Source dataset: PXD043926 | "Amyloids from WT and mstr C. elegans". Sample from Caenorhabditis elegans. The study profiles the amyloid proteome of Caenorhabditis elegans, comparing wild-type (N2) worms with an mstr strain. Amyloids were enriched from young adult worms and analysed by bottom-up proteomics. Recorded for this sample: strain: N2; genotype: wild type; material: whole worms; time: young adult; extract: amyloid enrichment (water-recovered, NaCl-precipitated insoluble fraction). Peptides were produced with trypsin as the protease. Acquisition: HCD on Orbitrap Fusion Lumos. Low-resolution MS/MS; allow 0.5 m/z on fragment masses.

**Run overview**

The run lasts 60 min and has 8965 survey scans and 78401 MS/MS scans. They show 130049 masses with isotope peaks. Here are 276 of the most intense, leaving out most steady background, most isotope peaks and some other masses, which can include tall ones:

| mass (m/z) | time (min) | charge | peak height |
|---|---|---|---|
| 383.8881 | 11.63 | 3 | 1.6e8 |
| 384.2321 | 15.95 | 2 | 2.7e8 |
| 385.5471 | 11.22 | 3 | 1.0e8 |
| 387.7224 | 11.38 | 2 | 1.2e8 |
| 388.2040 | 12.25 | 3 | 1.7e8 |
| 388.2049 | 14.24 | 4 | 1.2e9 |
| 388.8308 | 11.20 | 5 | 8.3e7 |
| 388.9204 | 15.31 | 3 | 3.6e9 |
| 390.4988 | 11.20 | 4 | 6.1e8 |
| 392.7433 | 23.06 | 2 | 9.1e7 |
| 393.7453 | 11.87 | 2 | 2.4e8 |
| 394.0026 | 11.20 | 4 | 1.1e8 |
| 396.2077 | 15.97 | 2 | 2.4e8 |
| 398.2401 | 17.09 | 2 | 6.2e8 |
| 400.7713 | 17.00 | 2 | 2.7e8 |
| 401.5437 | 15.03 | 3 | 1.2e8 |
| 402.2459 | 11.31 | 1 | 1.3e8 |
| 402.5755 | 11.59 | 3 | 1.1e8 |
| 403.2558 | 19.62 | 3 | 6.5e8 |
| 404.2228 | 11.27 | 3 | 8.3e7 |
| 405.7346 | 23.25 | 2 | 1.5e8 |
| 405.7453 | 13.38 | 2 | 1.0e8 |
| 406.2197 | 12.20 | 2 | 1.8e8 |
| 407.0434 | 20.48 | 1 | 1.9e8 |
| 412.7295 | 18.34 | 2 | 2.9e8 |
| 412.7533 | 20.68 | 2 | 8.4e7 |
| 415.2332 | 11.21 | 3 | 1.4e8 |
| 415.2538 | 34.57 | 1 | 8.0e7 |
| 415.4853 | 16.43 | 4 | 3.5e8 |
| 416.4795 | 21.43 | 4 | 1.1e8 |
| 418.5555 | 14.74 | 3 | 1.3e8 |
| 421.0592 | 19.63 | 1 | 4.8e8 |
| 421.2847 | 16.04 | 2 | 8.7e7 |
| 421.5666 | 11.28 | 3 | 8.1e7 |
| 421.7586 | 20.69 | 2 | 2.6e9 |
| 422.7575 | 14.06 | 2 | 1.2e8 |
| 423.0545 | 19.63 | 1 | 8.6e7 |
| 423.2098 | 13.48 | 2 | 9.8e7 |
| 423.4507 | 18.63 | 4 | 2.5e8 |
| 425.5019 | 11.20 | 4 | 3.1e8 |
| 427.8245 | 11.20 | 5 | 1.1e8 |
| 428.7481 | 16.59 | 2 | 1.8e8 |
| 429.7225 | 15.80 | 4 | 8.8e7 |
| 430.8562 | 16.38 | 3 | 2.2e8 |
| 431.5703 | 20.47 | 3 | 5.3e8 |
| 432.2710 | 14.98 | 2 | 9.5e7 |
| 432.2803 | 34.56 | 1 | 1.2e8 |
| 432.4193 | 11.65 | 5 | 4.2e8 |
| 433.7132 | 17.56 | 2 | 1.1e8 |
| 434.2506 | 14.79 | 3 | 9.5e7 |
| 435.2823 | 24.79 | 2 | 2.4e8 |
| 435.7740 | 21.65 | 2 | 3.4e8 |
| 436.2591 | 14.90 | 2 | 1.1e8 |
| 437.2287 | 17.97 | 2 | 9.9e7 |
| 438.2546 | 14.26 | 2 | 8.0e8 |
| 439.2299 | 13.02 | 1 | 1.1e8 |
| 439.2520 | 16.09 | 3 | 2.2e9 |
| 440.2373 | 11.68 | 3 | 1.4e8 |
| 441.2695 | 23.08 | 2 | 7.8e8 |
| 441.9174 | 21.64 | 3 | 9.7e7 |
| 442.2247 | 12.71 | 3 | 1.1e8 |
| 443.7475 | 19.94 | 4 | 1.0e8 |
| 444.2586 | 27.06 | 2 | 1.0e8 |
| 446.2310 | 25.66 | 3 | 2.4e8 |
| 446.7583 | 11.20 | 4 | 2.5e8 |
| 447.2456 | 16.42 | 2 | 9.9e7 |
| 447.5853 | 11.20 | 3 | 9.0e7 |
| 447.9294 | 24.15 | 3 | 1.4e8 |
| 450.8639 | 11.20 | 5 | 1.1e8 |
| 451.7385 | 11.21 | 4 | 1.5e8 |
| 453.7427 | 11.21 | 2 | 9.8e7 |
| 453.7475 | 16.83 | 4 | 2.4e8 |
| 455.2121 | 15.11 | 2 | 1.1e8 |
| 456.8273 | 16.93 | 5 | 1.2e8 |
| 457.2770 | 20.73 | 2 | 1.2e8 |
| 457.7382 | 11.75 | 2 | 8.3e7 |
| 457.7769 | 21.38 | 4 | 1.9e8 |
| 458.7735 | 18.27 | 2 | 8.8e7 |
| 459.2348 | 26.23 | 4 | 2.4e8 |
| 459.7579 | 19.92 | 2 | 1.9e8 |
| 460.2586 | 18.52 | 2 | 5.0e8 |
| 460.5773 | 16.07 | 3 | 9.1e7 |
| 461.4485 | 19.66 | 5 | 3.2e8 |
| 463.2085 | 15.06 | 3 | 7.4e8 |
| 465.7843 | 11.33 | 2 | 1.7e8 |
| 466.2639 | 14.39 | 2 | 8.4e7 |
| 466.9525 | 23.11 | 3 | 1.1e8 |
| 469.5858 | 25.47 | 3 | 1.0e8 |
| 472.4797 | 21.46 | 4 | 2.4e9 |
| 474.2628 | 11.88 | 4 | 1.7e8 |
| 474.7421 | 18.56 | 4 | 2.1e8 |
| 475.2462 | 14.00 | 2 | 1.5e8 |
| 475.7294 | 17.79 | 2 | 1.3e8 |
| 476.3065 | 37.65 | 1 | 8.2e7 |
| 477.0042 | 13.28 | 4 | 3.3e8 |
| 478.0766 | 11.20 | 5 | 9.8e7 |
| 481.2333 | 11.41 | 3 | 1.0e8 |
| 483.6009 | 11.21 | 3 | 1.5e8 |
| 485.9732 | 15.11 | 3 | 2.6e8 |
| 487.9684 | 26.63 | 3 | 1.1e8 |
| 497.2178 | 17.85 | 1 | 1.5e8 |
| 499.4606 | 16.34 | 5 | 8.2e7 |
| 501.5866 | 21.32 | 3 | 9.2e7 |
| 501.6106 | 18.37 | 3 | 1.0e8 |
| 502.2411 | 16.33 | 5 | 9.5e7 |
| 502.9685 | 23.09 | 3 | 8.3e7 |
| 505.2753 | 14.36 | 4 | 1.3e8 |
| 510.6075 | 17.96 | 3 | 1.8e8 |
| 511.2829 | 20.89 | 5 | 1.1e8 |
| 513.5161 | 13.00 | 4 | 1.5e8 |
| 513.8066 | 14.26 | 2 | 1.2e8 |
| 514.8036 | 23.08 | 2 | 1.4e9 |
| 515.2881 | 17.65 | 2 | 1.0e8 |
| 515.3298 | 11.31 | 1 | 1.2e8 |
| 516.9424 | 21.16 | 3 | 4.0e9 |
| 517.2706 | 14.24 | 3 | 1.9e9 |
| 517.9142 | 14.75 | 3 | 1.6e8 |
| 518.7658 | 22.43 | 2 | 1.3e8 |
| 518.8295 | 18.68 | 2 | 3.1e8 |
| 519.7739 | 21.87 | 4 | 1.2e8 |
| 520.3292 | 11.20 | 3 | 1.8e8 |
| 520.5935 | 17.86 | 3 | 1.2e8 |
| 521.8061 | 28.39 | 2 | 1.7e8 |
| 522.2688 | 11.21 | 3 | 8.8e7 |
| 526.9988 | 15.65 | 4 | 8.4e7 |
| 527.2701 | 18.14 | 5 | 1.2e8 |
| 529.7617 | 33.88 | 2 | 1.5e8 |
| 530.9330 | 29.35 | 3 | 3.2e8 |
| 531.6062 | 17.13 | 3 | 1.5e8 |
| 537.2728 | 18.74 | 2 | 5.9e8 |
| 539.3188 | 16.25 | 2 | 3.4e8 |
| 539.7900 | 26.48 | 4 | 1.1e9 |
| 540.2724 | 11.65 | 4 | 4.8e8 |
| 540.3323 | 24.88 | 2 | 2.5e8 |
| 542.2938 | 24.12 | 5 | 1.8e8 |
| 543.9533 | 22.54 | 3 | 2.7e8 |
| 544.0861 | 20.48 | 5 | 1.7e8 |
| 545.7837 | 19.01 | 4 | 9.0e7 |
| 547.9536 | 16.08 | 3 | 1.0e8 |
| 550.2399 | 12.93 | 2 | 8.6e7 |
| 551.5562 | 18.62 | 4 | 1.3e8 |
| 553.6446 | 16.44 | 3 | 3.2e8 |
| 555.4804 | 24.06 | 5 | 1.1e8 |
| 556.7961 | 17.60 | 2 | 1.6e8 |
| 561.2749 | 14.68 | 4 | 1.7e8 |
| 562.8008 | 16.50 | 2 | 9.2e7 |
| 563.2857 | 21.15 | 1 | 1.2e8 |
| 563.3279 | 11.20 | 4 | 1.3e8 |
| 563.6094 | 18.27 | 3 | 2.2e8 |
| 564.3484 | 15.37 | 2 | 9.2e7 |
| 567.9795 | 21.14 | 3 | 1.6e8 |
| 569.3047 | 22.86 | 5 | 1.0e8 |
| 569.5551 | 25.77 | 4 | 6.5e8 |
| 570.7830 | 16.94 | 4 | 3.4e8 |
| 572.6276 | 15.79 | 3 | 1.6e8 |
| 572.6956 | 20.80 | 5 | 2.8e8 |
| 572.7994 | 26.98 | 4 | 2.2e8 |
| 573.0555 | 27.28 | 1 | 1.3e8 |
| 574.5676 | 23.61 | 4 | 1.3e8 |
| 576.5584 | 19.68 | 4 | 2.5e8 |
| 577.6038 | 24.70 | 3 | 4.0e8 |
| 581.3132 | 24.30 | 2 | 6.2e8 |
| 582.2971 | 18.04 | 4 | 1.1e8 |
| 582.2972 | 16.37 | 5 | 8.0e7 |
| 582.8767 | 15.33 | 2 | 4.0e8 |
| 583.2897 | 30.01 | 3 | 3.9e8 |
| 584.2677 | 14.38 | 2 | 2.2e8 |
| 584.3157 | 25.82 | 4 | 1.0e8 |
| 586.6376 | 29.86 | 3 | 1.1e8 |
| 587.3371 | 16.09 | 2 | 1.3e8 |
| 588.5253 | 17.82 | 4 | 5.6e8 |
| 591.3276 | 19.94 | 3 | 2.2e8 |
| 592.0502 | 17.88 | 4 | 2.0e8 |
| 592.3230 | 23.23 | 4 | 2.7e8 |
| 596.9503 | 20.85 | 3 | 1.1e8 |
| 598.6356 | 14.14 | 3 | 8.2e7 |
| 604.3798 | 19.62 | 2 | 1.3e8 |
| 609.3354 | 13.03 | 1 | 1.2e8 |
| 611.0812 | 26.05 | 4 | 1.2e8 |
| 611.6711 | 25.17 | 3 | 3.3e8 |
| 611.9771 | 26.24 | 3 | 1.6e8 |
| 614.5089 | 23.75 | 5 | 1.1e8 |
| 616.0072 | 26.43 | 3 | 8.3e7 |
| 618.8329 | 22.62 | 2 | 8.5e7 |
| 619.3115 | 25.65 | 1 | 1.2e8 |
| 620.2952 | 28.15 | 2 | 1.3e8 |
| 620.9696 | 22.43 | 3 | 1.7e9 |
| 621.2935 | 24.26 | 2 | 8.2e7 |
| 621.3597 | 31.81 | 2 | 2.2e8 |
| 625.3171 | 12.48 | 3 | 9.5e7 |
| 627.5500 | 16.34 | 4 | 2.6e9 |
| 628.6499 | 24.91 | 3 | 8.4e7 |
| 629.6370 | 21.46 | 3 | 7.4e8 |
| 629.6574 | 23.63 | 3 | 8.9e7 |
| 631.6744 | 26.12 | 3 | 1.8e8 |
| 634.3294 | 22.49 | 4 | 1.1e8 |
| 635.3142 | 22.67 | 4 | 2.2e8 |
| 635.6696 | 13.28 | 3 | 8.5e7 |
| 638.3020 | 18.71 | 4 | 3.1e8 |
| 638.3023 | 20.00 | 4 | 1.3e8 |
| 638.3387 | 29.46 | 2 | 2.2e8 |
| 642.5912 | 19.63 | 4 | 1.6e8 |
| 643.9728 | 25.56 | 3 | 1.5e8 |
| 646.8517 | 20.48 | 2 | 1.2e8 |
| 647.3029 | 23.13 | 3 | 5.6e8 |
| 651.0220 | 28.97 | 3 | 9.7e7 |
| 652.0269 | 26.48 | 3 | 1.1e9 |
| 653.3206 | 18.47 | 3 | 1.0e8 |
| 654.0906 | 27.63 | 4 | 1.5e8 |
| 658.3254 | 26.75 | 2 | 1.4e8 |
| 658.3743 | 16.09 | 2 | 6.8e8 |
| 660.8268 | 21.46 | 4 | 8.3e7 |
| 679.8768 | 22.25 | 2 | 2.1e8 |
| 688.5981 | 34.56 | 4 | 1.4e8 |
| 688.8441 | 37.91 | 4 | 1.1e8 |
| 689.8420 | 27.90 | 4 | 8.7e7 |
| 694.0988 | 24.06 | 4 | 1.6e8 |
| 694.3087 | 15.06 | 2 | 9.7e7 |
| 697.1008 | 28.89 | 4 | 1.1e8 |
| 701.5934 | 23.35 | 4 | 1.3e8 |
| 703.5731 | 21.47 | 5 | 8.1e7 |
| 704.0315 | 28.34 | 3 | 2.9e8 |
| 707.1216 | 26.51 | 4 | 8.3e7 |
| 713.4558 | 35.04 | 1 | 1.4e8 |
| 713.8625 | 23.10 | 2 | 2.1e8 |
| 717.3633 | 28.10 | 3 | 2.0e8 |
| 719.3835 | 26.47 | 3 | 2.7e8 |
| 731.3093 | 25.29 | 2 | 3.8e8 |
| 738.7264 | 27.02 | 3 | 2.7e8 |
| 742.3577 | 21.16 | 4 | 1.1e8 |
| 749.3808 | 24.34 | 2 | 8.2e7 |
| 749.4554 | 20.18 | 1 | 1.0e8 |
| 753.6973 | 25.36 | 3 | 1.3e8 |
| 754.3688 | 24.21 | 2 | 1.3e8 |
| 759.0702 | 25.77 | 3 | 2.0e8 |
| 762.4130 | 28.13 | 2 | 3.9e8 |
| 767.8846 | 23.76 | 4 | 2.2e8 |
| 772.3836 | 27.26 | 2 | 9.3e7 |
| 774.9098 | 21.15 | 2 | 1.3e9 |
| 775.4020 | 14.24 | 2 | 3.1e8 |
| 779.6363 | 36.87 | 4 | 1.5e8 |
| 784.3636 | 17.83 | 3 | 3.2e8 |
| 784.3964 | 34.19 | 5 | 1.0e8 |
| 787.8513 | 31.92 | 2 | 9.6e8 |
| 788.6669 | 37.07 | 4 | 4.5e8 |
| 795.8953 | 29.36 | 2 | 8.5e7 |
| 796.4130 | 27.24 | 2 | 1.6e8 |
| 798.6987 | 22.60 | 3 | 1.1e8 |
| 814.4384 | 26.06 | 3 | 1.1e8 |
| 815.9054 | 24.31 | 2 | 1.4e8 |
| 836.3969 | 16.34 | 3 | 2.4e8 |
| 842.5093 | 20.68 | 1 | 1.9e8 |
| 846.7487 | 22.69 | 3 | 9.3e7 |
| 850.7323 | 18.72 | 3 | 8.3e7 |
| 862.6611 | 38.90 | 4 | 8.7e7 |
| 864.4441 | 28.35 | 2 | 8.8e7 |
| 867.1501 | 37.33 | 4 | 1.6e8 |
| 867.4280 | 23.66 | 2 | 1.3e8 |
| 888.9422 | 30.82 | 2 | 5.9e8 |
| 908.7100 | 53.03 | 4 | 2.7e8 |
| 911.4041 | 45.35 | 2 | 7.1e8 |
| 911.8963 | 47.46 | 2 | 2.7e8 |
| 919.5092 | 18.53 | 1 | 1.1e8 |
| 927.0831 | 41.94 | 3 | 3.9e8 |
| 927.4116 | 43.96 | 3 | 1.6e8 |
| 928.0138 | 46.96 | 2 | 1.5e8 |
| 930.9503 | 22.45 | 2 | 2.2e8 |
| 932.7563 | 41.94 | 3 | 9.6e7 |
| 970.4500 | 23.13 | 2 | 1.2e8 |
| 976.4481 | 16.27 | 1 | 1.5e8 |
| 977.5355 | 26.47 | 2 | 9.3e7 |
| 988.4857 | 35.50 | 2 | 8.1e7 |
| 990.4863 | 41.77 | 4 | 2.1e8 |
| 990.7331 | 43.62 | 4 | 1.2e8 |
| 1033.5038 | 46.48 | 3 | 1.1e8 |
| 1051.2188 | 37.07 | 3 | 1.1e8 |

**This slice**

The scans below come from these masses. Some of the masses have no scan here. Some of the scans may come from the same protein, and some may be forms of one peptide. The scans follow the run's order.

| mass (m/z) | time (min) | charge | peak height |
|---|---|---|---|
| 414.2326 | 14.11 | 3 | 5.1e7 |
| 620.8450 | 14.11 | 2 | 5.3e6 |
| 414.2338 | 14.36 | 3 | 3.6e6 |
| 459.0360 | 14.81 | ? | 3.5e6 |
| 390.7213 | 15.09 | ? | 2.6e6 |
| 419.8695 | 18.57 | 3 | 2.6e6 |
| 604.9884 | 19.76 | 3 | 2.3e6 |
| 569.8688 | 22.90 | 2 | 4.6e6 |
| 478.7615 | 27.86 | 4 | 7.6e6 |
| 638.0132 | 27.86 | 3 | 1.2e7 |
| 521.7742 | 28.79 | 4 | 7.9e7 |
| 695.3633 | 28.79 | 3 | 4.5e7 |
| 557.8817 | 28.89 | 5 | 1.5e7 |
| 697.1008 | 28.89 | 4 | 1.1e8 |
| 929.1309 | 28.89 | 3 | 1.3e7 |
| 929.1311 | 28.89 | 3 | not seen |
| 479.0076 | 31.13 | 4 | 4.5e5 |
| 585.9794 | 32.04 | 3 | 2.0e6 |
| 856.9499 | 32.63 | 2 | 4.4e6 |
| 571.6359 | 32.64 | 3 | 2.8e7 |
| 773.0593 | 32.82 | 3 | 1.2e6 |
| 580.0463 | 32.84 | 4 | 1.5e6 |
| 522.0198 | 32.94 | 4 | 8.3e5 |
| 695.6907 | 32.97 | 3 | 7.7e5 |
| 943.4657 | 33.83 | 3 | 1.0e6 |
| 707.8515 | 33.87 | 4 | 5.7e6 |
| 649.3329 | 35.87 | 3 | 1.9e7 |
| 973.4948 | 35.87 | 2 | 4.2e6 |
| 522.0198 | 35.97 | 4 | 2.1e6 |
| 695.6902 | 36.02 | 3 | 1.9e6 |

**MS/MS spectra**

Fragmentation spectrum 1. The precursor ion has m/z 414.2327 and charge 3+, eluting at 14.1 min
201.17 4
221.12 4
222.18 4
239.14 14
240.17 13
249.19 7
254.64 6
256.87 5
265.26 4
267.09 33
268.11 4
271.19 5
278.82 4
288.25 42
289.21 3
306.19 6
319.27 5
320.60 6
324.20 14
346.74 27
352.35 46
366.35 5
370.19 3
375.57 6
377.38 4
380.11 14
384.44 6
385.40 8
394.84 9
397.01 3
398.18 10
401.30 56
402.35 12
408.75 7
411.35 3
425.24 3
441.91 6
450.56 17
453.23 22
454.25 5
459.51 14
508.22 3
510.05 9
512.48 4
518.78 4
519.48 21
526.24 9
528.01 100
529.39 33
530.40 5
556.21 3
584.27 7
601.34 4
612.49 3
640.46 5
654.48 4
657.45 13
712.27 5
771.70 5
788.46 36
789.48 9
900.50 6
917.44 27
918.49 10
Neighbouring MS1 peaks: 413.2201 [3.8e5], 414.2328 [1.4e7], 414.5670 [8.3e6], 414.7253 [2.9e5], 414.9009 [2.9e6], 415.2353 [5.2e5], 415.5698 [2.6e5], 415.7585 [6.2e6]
Ion assignments:
y3^2 201.17
y4^2 265.26
y2-NH3 271.19
y2 288.25
b3-H2O 306.19
b3 324.20
y8^3 352.35
y6^2 394.84
y3 401.30
y3 isotope 402.35
a4 425.24
b4 453.23
b4 isotope 454.25
y7^2 459.51
y8^2 528.01
y4 529.39
y4 isotope 530.40
b5 584.27
y5-NH3 640.46
y5 657.45
b6 712.27
y6 788.46
y6 isotope 789.48
y7 917.44
y7 isotope 918.49
Possible sequences: {"SVHEMQKIIR": "firm"}
From: Myosin-4 (unc-54, P02566)

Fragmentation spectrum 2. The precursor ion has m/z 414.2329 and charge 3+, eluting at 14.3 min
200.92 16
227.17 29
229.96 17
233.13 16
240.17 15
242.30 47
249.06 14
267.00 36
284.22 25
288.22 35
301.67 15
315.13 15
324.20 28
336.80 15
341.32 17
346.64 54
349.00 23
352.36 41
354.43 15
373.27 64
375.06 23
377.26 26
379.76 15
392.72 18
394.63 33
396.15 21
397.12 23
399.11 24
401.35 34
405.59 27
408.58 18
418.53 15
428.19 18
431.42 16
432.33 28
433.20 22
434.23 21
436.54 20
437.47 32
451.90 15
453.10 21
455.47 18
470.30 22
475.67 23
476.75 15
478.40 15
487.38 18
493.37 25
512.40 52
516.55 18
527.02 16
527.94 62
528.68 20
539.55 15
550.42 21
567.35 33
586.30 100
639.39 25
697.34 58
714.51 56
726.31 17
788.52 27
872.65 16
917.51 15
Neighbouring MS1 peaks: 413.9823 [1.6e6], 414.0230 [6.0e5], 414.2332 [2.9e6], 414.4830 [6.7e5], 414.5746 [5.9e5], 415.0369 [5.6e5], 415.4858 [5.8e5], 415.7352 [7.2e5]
Same precursor as scan 1 and at about the same time. The peaks in common include that scan's b4, y2, y3, y6, y6^2, y7, y8^2 and y8^3.
Ion assignments:
b4^2 227.17
y2 288.22
b3 324.20
y8^3 352.36
y6^2 394.63
y3 401.35
p-H2O^3 408.58
b4 453.10
y8^2 527.94
y6 788.52
y7 917.51
Possible sequences: {"SVHEMQKIIR": "good"}
From: Myosin-4 (unc-54, P02566)

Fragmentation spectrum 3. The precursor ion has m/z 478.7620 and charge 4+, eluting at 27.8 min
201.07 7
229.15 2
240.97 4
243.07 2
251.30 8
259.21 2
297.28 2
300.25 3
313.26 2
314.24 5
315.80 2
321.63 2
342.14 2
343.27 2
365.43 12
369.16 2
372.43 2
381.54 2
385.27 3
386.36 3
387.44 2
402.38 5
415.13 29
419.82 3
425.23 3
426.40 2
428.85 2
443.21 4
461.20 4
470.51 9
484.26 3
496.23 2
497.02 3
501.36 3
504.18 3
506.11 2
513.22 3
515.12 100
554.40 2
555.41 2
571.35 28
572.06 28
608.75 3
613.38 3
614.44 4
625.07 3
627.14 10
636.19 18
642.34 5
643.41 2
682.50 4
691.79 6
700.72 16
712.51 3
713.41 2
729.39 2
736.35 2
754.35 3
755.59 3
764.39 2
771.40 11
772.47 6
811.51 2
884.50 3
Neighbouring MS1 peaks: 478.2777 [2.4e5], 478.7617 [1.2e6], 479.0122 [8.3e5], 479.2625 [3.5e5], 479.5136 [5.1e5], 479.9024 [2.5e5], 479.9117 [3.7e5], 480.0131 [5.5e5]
Ion assignments:
y6^2 365.43
b4 385.27
y7^2 415.13
y8-H2O^2 470.51
y4 501.36
b5 513.22
y9^2 515.12
y10^2 571.35
y11-H2O^2 627.14
y11^2 636.19
b6 642.34
b6 isotope 643.41
y12^2 700.72
y6 729.39
b7-NH3 754.35
b7 771.40
b7 isotope 772.47
b8 884.50
Possible sequences: {"AKNAQEELAEVVEGLRR": "firm"}
From: Myosin-4 (unc-54, P02566)

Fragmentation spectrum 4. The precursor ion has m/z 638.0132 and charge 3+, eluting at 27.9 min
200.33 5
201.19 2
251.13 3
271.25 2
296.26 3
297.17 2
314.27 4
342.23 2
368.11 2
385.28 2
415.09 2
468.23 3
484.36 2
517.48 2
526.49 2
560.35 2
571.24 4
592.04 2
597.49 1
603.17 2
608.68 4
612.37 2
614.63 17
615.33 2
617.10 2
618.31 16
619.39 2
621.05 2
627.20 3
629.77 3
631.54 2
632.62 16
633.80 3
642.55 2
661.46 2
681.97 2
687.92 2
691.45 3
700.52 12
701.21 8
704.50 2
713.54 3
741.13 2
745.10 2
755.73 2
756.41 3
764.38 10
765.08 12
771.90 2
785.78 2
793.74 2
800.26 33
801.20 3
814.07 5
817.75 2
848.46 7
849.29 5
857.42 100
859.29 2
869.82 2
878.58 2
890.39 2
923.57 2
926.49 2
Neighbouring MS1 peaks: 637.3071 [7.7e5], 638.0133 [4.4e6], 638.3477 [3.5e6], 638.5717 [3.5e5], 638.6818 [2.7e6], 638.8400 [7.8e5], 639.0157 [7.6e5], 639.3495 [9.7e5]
Same neutral mass as scan 3, in a different charge state and at about the same time. Shared peaks include that scan's b4, y10^2 and y12^2.
Ion assignments:
b2 200.33
b3-H2O 296.26
b4 385.28
y10^2 571.24
y5-H2O 612.37
y16^3 614.63
y12^2 700.52
y13^2 764.38
y14^2 800.26
y15^2 857.42
Possible sequences: {"AKNAQEELAEVVEGLRR": "firm"}
From: Myosin-4 (unc-54, P02566)

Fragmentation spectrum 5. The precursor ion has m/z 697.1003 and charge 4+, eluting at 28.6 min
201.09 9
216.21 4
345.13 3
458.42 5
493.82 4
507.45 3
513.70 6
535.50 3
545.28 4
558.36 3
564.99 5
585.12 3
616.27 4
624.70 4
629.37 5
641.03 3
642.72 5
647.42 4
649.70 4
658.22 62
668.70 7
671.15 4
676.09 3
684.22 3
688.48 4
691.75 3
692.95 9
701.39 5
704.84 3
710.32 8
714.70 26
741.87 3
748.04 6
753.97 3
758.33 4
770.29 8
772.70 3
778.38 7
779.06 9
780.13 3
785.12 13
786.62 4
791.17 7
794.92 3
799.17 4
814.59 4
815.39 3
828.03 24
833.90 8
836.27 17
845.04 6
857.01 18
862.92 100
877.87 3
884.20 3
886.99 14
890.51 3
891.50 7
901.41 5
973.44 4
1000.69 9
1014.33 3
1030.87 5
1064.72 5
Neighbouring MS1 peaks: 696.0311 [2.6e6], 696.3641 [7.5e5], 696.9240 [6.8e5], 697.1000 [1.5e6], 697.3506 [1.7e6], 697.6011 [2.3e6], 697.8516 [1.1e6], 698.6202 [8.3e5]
Ion assignments:
b2 201.09
b5 545.28
b6 or y12^2 658.22
p-H2O^4 692.95
y13^2 714.70
y14^2 778.38
y21-H2O^3 or y21-NH3^3 785.12
y15^2 836.27
y23^3 862.92
b8 901.41
y18^2 1000.69
y19^2 1064.72
Possible sequences: {"SLSQEIKDLTDQLGEGGRSVHEMQK": "firm"}
From: Myosin-4 (unc-54, P02566)

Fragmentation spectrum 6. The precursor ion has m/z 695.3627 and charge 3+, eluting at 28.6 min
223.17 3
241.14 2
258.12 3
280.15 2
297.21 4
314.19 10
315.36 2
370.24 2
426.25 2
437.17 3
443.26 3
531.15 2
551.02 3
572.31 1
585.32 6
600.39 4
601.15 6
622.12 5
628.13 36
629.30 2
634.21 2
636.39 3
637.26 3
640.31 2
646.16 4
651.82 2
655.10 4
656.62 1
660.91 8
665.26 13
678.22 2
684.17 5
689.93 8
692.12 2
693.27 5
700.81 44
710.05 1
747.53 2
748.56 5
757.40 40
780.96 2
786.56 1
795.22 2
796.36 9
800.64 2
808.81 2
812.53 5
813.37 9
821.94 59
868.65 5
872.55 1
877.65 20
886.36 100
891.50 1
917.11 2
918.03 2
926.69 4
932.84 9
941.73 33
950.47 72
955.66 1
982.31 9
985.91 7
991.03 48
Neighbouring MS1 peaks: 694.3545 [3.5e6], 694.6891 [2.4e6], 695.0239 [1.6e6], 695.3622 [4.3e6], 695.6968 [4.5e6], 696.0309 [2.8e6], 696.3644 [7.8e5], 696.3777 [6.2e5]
Ion assignments:
b3-NH3 297.21
b3 314.19
b4 443.26
y9^2 551.02
y10^2 600.39
y11^2 665.26
y12^2 700.81
y13^2 757.40
y14^2 821.94
y15^2 886.36
y16^2 950.47
Possible sequences: {"NAQEELAEVVEGLRRENK": "firm"}
From: Myosin-4 (unc-54, P02566)

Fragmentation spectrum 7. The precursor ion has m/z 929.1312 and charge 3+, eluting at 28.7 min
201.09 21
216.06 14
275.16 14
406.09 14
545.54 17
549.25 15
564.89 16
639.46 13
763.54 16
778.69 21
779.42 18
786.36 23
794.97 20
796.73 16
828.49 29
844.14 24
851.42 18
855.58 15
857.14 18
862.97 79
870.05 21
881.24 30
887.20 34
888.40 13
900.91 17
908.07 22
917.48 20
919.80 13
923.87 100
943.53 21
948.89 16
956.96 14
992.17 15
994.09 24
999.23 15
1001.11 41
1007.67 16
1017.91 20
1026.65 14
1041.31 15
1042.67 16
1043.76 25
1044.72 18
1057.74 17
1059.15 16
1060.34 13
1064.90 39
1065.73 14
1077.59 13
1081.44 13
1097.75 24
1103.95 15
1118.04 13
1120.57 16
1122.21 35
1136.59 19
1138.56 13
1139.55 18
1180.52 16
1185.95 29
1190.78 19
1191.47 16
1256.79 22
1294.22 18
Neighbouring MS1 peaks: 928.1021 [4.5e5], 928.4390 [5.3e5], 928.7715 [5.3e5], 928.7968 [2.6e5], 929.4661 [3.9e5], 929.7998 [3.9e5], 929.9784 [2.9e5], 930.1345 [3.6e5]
Same neutral mass as scan 5, in a different charge state and at about the same time. Shared peaks include scan 5's b2, y14^2 and y19^2.
Ion assignments:
b2 201.09
y2 275.16
y3 406.09
y10^2 564.89
y14^2 778.69
b7 786.36
b19-H2O^2 999.23
b20^2 1057.74
y19^2 1064.90
y21^2 1185.95
b22^2 1190.78
Possible sequences: {"SLSQEIKDLTDQLGEGGRSVHEMQK": "good"}
From: Myosin-4 (unc-54, P02566)

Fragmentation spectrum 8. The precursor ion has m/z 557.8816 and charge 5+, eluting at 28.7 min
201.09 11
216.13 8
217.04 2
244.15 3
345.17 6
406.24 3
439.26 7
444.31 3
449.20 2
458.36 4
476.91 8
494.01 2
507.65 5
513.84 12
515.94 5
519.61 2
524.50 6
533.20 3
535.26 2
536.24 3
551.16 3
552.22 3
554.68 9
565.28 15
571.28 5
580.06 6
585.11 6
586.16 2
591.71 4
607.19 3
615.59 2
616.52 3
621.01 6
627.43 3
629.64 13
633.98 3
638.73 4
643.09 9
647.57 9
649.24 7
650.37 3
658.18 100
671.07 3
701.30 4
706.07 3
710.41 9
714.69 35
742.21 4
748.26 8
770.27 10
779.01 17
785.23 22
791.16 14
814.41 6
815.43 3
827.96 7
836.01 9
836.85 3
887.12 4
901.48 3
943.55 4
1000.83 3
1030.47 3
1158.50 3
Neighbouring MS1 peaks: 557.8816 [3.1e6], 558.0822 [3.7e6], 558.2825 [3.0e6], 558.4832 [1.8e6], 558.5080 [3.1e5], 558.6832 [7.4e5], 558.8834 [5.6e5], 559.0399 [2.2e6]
The same neutral mass as scan 5, in a different charge state and at about the same time. Shared peaks include that scan's b2, b8, y13^2 and y15^2.
Ion assignments:
b2 201.09
y3 406.24
y4 535.26
p-H2O^5 554.68
y12^2 or b6 658.18
y19^3 710.41
y13^2 714.69
y21^3 791.16
y15^2 836.01
b8 901.48
Possible sequences: {"SLSQEIKDLTDQLGEGGRSVHEMQK": "firm"}
From: Myosin-4 (unc-54, P02566)

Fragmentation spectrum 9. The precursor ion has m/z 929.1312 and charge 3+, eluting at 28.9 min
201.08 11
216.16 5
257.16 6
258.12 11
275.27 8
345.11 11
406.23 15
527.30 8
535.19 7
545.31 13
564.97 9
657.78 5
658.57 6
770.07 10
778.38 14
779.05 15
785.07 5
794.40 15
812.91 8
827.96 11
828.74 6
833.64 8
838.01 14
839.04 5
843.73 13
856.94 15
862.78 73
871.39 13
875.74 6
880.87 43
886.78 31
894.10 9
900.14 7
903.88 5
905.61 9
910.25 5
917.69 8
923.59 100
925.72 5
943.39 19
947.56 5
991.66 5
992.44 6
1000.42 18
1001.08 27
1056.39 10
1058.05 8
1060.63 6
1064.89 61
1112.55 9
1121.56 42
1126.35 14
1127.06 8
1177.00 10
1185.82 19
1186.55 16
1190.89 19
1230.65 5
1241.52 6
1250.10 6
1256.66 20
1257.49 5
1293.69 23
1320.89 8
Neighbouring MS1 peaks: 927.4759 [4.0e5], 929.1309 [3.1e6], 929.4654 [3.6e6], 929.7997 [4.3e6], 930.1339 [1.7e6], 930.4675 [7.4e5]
The same precursor as scan 7 and at about the same time. Recurring here: scan 7's b2, b22^2, y2, y3, y10^2, y14^2, y19^2 and y21^2.
Ion assignments:
b2 201.08
y2-H2O 257.16
y2-NH3 258.12
y2 275.27
y3 406.23
y4 535.19
b5 545.31
y10^2 564.97
y12^2 657.78
y14^2 778.38
b22^3 794.40
y22^3 833.64
b23^3 838.01
y23^3 862.78
b24^3 880.87
b17^2 or y16^2 886.78
y17^2 943.39
y18-H2O^2 991.66
y18^2 1000.42
y19^2 1064.89
y20^2 1121.56
b21^2 1126.35
y21^2 1185.82
b22^2 1190.89
b11 1230.65
Possible sequences: {"SLSQEIKDLTDQLGEGGRSVHEMQK": "firm"}
From: Myosin-4 (unc-54, P02566)

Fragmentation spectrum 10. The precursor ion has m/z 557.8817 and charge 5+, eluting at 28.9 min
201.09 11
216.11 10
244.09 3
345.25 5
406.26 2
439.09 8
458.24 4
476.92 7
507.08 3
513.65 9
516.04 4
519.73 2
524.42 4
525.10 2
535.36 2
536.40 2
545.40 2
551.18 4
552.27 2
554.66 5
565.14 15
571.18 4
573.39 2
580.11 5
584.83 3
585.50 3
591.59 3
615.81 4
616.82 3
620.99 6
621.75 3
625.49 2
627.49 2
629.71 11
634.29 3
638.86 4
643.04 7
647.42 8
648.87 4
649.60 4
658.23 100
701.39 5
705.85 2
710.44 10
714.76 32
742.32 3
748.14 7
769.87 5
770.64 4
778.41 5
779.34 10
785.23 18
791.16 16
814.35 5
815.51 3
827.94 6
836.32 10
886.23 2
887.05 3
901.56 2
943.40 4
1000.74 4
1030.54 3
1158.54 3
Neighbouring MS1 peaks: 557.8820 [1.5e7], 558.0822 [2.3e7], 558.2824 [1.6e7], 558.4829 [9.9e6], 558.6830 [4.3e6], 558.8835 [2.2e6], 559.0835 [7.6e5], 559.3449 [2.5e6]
The same neutral mass as scan 5, in a different charge state and at about the same time. Recurring here: that scan's b2, b5, b8, y13^2, y14^2 and y15^2.
Ion assignments:
b2 201.09
y3 406.26
y12^3 439.09
y14-H2O^3 or y14-NH3^3 513.65
y4 535.36
b5 545.40
y10^2 565.14
b6 or y12^2 658.23
y19^3 710.44
y13^2 714.76
y14^2 778.41
y21^3 791.16
y15^2 836.32
b8 901.56
Possible sequences: {"SLSQEIKDLTDQLGEGGRSVHEMQK": "firm"}
From: Myosin-4 (unc-54, P02566)

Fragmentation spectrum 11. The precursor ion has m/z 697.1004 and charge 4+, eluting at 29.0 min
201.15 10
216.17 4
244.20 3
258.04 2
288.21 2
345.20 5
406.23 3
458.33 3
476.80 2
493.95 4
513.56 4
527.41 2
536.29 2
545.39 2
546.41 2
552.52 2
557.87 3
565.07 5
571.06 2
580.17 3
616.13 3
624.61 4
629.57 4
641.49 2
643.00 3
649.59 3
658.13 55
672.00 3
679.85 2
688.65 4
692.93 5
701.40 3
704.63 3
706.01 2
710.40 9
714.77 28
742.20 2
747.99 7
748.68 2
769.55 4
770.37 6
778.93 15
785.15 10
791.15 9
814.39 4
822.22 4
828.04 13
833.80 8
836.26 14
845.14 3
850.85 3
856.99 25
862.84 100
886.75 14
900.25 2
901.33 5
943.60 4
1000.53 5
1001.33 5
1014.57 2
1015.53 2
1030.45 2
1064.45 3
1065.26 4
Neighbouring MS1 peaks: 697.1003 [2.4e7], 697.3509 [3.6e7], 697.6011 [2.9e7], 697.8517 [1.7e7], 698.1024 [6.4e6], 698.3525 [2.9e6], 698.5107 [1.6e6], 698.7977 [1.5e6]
Same neutral mass as scan 10, in a different charge state and at about the same time. Shared peaks include scan 10's b2, b8, y3, y13^2, y15^2 and y19^3.
Ion assignments:
b2 201.15
b3 288.21
y3 406.23
b6 or y12^2 658.13
y19^3 710.40
y13^2 714.77
y22^3 833.80
y15^2 836.26
y23^3 862.84
y16^2 or b17^2 886.75
b8 901.33
y18^2 1000.53
y19^2 1064.45
Possible sequences: {"SLSQEIKDLTDQLGEGGRSVHEMQK": "firm"}
From: Myosin-4 (unc-54, P02566)

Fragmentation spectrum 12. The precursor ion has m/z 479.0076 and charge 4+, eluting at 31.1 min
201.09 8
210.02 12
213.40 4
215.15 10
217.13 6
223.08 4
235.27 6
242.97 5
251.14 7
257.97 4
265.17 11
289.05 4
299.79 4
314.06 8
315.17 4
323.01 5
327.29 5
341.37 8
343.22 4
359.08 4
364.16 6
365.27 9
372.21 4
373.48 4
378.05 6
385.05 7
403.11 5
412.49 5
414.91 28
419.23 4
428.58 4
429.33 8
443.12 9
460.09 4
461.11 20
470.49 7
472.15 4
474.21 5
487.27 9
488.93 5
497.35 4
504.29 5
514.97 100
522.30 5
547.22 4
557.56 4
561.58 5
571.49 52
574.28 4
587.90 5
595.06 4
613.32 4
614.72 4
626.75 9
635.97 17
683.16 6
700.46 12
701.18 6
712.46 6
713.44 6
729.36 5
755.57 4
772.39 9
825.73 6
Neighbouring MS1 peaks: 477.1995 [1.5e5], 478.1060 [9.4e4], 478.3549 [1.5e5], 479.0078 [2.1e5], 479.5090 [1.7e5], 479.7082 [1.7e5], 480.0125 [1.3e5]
Compared with scan 3, this peptide measures about 0.98 Da heavier. Shared peaks include that scan's y6, y6^2, y7^2, y9^2, y10^2, y11^2 and y12^2.
Ion assignments:
y6^2 365.27
y7^2 414.91
b8^2 443.12
y9^2 514.97
y10^2 571.49
y11^2 635.97
y12^2 700.46
y6 729.36
b7 772.39
Possible sequences: {"AKN(+0.98)AQEELAEVVEGLRR": "fair", "AKNAQ(+0.98)EELAEVVEGLRR": "speculative"}
Same sequence; the site is what is uncertain.
From: Myosin-4 (unc-54, P02566)

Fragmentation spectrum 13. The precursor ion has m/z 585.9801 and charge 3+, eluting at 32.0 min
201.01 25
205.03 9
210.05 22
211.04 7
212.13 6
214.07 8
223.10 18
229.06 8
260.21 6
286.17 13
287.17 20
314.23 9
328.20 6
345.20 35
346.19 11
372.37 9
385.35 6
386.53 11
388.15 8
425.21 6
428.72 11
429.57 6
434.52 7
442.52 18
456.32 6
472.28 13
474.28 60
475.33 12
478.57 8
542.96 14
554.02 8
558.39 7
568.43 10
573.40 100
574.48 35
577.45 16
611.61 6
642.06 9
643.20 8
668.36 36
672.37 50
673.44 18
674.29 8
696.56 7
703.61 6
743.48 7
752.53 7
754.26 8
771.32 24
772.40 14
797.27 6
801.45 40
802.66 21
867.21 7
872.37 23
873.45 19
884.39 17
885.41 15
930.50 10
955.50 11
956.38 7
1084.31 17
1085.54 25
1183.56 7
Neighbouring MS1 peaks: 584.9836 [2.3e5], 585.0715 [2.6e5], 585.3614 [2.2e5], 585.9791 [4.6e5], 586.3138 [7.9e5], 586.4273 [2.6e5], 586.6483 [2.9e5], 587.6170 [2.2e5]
Compared with scan 3, this peptide measures about 156.10 Da lighter. Shared peaks include scan 3's b7 and b8. Shifted by that mass, divided by the ion's charge: scan 3's y4 to 345.20 (y3 here), y6 to 573.40 (y5 here), y6^2 to 287.17 (y5^2 here).
Ion assignments:
a3 286.17
y5^2 287.17
b3 314.23
y3-NH3 328.20
y3 345.20
y4-H2O 456.32
y4 474.28
y4 isotope 475.33
b10^2 542.96
y5 573.40
y5 isotope 574.48
b12^2 642.06
y6 672.37
y6 isotope 673.44
b7-NH3 754.26
b7 771.32
b7 isotope 772.40
y7 801.45
y8 872.37
b8 884.39
b9 955.50
b9 isotope 956.38
b11 1183.56
Possible sequences: {"AKNAQEELAEVVEGLR": "firm"}
From: Myosin-4 (unc-54, P02566)

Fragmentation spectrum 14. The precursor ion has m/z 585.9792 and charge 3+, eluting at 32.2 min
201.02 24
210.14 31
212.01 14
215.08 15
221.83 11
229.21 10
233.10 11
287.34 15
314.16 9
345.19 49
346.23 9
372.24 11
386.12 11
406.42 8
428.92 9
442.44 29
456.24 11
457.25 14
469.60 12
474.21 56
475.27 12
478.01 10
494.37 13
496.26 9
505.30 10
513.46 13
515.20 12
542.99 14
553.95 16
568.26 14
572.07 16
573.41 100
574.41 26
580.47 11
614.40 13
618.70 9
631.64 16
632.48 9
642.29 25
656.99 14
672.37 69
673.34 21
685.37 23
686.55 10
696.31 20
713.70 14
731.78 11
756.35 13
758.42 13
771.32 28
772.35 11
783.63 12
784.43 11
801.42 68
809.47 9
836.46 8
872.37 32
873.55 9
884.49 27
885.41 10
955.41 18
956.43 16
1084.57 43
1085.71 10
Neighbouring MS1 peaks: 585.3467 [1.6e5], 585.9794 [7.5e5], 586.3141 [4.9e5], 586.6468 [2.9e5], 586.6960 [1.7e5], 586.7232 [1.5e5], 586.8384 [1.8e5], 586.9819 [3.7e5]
The same precursor as scan 13 and at about the same time. The peaks in common include scan 13's b10^2, y3, y4, y5, y5^2, y6, y7 and y8.
Ion assignments:
y5^2 287.34
b3 314.16
y3 345.19
b7^2 386.12
y4-H2O 456.24
y4-NH3 457.25
y4 474.21
y4 isotope 475.27
b5-NH3 496.26
b10^2 542.99
y5 573.41
y5 isotope 574.41
b6 642.29
y6 672.37
y6 isotope 673.34
b7 771.32
b7 isotope 772.35
y7 801.42
y8 872.37
y8 isotope 873.55
b8 884.49
b8 isotope 885.41
b9 955.41
b10 1084.57
b10 isotope 1085.71
Possible sequences: {"AKNAQEELAEVVEGLR": "firm"}
From: Myosin-4 (unc-54, P02566)

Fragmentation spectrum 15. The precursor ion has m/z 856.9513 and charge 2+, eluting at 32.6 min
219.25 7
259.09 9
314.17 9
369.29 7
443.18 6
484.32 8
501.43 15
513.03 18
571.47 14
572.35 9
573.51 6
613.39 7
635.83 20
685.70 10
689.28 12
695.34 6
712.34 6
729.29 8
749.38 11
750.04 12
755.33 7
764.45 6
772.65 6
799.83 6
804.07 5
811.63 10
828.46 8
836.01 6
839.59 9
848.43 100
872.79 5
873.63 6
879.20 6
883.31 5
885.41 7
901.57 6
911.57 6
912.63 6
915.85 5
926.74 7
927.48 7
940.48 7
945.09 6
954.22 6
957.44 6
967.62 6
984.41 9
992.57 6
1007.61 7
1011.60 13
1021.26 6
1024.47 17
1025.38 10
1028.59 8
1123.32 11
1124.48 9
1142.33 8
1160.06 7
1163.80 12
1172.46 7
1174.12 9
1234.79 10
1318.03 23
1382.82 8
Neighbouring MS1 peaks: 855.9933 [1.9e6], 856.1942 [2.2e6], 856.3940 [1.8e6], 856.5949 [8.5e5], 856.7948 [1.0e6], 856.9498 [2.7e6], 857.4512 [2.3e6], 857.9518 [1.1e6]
Compared with scan 3, this peptide measures about 199.13 Da lighter. Shared peaks include scan 3's y4, y10^2 and y11^2. Shifted by that mass: that scan's b5 to 314.17 (b3 here), b6 to 443.18 (b4 here).
Ion assignments:
b3 314.17
b4 443.18
y4-NH3 484.32
y4 501.43
y10^2 571.47
y5-NH3 613.39
y11^2 635.83
y13^2 764.45
y7-NH3 811.63
y7 828.46
p-H2O^2 848.43
b8 885.41
y8-NH3 940.48
b9-NH3 967.62
b9 984.41
y9-NH3 1011.60
y9 1028.59
Possible sequences: {"NAQEELAEVVEGLRR": "firm"}
From: Myosin-4 (unc-54, P02566)

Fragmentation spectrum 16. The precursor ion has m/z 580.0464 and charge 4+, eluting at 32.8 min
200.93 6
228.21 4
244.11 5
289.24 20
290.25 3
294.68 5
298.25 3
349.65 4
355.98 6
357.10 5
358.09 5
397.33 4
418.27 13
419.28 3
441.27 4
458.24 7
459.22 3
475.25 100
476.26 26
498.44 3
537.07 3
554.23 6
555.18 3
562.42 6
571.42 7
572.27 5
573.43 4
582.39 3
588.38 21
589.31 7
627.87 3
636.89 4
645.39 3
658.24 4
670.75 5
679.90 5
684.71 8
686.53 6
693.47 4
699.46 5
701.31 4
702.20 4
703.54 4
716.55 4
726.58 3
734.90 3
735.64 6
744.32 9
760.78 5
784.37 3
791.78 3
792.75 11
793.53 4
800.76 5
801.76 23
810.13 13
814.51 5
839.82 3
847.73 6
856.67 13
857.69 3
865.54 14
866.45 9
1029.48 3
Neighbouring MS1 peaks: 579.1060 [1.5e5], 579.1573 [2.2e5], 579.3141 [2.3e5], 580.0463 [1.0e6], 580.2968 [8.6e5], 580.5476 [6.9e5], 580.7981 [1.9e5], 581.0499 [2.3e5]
Ion assignments:
b2 244.11
y3 289.24
y4 418.27
y4 isotope 419.28
b4-H2O 441.27
y5 475.25
y5 isotope 476.26
y6 588.38
y6 isotope 589.31
y7 716.55
b13^2 744.32
b14^2 801.76
b15-H2O^2 856.67
b15^2 865.54
b9 1029.48
Possible sequences: {"ENKSLSQEIKDLTDQLGEGGR": "firm"}
From: Myosin-4 (unc-54, P02566)

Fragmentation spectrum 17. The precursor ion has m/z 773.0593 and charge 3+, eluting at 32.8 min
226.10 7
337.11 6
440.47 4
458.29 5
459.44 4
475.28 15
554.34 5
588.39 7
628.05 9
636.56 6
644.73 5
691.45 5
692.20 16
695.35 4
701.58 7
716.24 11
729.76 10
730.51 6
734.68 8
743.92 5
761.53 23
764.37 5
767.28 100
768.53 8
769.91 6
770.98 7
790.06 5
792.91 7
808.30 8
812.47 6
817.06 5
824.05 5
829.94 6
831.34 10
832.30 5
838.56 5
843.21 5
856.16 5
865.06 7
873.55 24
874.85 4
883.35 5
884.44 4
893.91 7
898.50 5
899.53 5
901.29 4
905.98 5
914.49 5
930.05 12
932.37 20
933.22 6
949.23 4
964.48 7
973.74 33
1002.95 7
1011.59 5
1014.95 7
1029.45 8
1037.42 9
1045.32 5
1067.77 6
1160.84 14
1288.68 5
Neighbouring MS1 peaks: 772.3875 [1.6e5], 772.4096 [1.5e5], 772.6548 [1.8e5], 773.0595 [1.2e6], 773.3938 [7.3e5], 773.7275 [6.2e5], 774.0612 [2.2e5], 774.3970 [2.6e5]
Same neutral mass as scan 16, at another charge and at about the same time. Recurring here: that scan's b9, b13^2, y5, y6 and y7.
Ion assignments:
b2-H2O 226.10
y5 475.28
y6 588.39
b11-H2O^2 or b17-H2O^3 628.05
y12^2 644.73
y19^3 or y13-H2O^2 692.20
y13^2 701.58
y7 716.24
b13^2 743.92
p-H2O^3 767.28
y15^2 829.94
y8 831.34
y8 isotope 832.30
y16^2 873.55
y17^2 930.05
y9 932.37
y9 isotope 933.22
y18^2 973.74
b18^2 1014.95
b9 1029.45
y19^2 1037.42
y12 1288.68
Possible sequences: {"ENKSLSQEIKDLTDQLGEGGR": "firm"}
From: Myosin-4 (unc-54, P02566)

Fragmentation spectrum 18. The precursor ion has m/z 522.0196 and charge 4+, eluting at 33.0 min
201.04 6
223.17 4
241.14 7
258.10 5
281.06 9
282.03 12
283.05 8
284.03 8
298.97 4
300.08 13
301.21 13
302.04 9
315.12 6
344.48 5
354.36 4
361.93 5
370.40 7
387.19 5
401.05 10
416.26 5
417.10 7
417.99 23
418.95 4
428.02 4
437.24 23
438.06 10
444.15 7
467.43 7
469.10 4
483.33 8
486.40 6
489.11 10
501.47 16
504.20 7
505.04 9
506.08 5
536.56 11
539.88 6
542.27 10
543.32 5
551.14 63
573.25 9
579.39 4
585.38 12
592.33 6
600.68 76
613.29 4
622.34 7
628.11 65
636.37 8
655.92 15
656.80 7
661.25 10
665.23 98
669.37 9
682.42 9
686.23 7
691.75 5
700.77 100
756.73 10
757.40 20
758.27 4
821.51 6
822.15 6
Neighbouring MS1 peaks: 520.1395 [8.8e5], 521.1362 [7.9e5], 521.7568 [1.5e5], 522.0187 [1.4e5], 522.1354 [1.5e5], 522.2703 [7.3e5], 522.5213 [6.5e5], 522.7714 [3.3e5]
Against scan 6, this peptide measures about 0.98 Da heavier. The peaks in common include scan 6's y9^2, y10^2, y11^2, y12^2 and y14^2.
Ion assignments:
b3 315.12
b4 444.15
y8^2 501.47
y9^2 551.14
b5 573.25
y10^2 600.68
y11^2 665.23
b6 686.23
y12^2 700.77
y13^2 756.73
b7 757.40
b7 isotope 758.27
y14^2 821.51
Possible sequences: {"N(+0.98)AQEELAEVVEGLRRENK": "fair", "NAQ(+0.98)EELAEVVEGLRRENK": "speculative", "NAQEELAEVVEGLRREN(+0.98)K": "speculative"}
Same sequence; the site is what is uncertain.
From: Myosin-4 (unc-54, P02566)

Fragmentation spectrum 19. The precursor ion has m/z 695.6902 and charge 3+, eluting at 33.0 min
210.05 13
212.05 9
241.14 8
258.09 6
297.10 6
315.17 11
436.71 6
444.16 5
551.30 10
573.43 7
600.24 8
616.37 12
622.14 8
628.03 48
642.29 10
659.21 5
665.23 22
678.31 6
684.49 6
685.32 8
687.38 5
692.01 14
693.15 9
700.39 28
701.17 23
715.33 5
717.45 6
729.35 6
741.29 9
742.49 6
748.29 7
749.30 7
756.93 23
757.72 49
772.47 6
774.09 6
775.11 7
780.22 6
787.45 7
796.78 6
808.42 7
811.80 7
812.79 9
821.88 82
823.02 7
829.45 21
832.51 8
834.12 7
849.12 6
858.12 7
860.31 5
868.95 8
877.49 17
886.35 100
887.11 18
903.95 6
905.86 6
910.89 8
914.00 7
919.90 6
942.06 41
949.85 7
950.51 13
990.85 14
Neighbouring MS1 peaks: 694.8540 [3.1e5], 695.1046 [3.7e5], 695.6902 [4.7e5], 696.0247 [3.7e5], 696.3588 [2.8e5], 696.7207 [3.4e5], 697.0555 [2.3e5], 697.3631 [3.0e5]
Ion assignments:
b3-NH3 297.10
y9^2 551.30
y11^2 665.23
b6 685.32
b13^2 or y12-H2O^2 692.01
y13^2 757.72
y14^2 821.88
y15-H2O^2 877.49
y15^2 886.35
y16^2 950.51
Possible sequences: {"NAQEELAEVVEGLRREN(+0.98)K": "speculative", "NAQ(+0.98)EELAEVVEGLRRENK": "speculative", "N(+0.98)AQEELAEVVEGLRRENK": "speculative"}
Same sequence; the site is what is uncertain.
From: Myosin-4 (unc-54, P02566)

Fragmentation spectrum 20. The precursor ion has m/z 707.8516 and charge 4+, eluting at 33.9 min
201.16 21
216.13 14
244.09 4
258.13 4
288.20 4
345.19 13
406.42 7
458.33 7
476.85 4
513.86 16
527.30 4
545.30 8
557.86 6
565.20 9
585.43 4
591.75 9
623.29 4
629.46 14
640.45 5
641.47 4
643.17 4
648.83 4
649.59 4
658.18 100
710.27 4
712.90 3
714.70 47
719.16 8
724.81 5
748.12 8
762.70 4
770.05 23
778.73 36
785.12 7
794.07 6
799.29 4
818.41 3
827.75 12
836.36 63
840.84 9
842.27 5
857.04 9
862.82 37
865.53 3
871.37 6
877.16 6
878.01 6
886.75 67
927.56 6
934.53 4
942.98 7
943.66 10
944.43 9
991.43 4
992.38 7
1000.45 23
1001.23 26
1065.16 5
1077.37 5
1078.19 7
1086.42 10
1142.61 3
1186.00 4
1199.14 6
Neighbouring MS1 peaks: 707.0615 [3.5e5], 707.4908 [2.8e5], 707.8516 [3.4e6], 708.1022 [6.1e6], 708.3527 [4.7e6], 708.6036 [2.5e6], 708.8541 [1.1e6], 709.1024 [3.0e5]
Relative to scan 11, the neutral mass is about 43.00 Da heavier. Shared peaks include scan 11's b2, b3, y13^2, y15^2 and y18^2. Shifted by that mass, divided by the ion's charge: scan 11's y19^2 to 1086.42.
Ion assignments:
b2 201.16
y2-NH3 258.13
b3 288.20
b5 545.30
y10^2 565.20
y11^2 or y17^3 629.46
y12^2 or b6 658.18
y13^2 714.70
y14^2 778.73
y15^2 836.36
y16^2 886.75
y17^2 942.98
y18^2 1000.45
y19^2 1086.42
y20^2 1142.61
Possible sequences: {"SLSQEIK(+43.01)DLTDQLGEGGRSVHEMQK": "good"}
From: Myosin-4 (unc-54, P02566)

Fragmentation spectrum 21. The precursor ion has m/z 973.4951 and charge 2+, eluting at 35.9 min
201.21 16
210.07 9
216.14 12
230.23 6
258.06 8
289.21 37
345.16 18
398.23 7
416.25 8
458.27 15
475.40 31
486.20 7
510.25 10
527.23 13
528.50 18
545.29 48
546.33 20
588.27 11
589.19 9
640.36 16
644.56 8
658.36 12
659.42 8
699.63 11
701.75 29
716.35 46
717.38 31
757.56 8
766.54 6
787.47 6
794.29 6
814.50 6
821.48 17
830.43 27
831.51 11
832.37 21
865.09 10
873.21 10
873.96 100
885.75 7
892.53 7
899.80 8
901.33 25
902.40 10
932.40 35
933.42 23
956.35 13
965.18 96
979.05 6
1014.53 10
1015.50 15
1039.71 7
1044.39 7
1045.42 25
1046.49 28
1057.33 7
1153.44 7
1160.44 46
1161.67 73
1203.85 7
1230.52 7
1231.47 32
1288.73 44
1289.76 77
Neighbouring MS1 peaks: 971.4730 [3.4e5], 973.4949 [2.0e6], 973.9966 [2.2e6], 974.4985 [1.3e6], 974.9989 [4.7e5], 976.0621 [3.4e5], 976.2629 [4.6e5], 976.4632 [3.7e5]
Relative to scan 17, the neutral mass is about 371.18 Da lighter. The peaks in common include that scan's y5, y6, y7, y9, y12 and y13^2. Moved by the same mass: that scan's b9 to 658.36 (b6 here).
Ion assignments:
b2 201.21
y3 289.21
b4-H2O 398.23
b4 416.25
y5 475.40
b5-H2O 527.23
b5 545.29
b5 isotope 546.33
y6 588.27
b6-H2O 640.36
b6 658.36
y13^2 701.75
y7 716.35
y8-NH3 814.50
b8 901.33
b8 isotope 902.40
y9 932.40
y9 isotope 933.42
b9 1014.53
y10 1045.42
y11 1160.44
b11 1230.52
y12 1288.73
Possible sequences: {"SLSQEIKDLTDQLGEGGR": "firm"}
From: Myosin-4 (unc-54, P02566)

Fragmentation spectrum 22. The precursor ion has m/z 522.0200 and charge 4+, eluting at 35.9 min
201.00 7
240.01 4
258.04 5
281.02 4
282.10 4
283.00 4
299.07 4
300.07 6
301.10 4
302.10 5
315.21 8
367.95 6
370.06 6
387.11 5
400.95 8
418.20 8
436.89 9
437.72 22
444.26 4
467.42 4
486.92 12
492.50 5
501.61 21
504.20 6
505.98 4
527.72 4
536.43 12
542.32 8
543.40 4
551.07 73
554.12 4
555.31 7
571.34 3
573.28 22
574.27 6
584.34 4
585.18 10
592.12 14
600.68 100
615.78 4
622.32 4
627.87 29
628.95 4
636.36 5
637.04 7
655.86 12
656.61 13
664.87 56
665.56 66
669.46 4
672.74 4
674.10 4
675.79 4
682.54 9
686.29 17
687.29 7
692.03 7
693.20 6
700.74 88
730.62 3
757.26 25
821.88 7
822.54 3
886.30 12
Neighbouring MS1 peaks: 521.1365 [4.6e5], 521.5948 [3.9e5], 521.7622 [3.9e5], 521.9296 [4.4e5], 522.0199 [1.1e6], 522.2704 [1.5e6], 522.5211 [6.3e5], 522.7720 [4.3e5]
Compared with scan 6, the neutral mass is about 0.98 Da heavier. Shared peaks include scan 6's y9^2, y10^2, y11^2 and y12^2.
Ion assignments:
b3 315.21
y10^3 400.95
y7^2 436.89
b4 444.26
y8^2 501.61
y9^2 551.07
b5 573.28
b5 isotope 574.27
y10^2 600.68
y11-H2O^2 655.86
y11^2 664.87
b6 686.29
b6 isotope 687.29
y12^2 700.74
b7 or y13^2 757.26
b8 or y15^2 886.30
Possible sequences: {"N(+0.98)AQEELAEVVEGLRRENK": "good", "NAQ(+0.98)EELAEVVEGLRRENK": "speculative"}
Same sequence; the site is what is uncertain.
From: Myosin-4 (unc-54, P02566)

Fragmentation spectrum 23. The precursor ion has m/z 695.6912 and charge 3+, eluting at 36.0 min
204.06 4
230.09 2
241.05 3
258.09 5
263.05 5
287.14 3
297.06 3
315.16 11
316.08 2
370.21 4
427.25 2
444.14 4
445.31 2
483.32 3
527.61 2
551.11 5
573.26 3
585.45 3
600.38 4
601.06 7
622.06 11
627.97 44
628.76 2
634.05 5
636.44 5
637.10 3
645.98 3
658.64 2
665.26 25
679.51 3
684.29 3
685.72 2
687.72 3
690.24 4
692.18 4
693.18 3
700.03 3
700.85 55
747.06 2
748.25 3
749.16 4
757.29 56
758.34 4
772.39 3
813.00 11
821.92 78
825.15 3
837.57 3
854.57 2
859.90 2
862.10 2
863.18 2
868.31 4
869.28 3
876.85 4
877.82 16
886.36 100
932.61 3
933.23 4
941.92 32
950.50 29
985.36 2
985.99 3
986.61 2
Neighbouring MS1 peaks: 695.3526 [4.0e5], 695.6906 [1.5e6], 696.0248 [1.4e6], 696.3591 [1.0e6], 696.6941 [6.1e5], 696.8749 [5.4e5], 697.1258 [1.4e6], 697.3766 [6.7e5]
Compared with scan 6, the neutral mass is about 0.99 Da heavier. Recurring here: scan 6's y11^2, y12^2, y13^2, y14^2, y15^2 and y16^2.
Ion assignments:
y11^2 665.26
y12^2 700.85
y13^2 757.29
y14-H2O^2 813.00
y14^2 821.92
y15-H2O^2 or y15-NH3^2 877.82
y15^2 886.36
y16^2 950.50
y17^2 985.99
Possible sequences: {"NAQEELAEVVEGLRREN(+0.98)K": "fair"}
From: Myosin-4 (unc-54, P02566), if the peptide is right

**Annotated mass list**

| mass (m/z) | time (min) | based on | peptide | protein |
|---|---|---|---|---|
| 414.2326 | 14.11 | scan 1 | SVHEMQKIIR | unc-54 |
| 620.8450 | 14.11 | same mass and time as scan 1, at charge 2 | SVHEMQKIIR | unc-54 |
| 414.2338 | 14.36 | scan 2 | SVHEMQKIIR | unc-54 |
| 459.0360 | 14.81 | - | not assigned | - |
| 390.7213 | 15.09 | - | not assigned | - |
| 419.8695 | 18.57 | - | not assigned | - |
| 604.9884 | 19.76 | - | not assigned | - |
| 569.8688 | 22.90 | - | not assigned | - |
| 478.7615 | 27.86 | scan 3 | AKNAQEELAEVVEGLRR | unc-54 |
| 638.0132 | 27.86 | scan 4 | AKNAQEELAEVVEGLRR | unc-54 |
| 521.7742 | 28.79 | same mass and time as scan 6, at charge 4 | NAQEELAEVVEGLRRENK | unc-54 |
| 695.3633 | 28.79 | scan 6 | NAQEELAEVVEGLRRENK | unc-54 |
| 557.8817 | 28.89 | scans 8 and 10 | SLSQEIKDLTDQLGEGGRSVHEMQK | unc-54 |
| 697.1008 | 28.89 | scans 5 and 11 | SLSQEIKDLTDQLGEGGRSVHEMQK | unc-54 |
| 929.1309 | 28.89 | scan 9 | SLSQEIKDLTDQLGEGGRSVHEMQK | unc-54 |
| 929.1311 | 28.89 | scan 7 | SLSQEIKDLTDQLGEGGRSVHEMQK | unc-54 |
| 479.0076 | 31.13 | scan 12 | AKN(+0.98)AQEELAEVVEGLRR (site uncertain) | unc-54 |
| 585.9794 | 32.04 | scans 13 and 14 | AKNAQEELAEVVEGLR | unc-54 |
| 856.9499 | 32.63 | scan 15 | NAQEELAEVVEGLRR | unc-54 |
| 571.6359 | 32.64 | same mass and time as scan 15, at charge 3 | NAQEELAEVVEGLRR | unc-54 |
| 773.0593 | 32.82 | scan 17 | ENKSLSQEIKDLTDQLGEGGR | unc-54 |
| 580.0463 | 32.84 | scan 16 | ENKSLSQEIKDLTDQLGEGGR | unc-54 |
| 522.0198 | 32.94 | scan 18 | N(+0.98)AQEELAEVVEGLRRENK (site uncertain) | unc-54 |
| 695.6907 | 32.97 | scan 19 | NAQEELAEVVEGLRREN(+0.98)K (site uncertain) | unc-54 |
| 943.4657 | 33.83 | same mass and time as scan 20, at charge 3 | SLSQEIK(+43.01)DLTDQLGEGGRSVHEMQK | unc-54 |
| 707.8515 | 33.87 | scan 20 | SLSQEIK(+43.01)DLTDQLGEGGRSVHEMQK | unc-54 |
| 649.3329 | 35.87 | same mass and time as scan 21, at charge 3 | SLSQEIKDLTDQLGEGGR | unc-54 |
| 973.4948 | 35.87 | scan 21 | SLSQEIKDLTDQLGEGGR | unc-54 |
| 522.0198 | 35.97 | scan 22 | N(+0.98)AQEELAEVVEGLRRENK (site uncertain) | unc-54 |
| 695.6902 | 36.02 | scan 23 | NAQEELAEVVEGLRREN(+0.98)K (uncertain) | unc-54, if the peptide is right |

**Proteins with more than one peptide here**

- Scans 1, 2, 3, 4, 5, 6, 7, 8, 9, 10, 11, 12, 13, 14, 15, 16, 17, 18, 19, 20, 21 and 22: 8 peptides of Myosin-4 (unc-54, P02566). These scans cover residues 1493-1540 of its 1963 residues. Scan 23 may belong here too.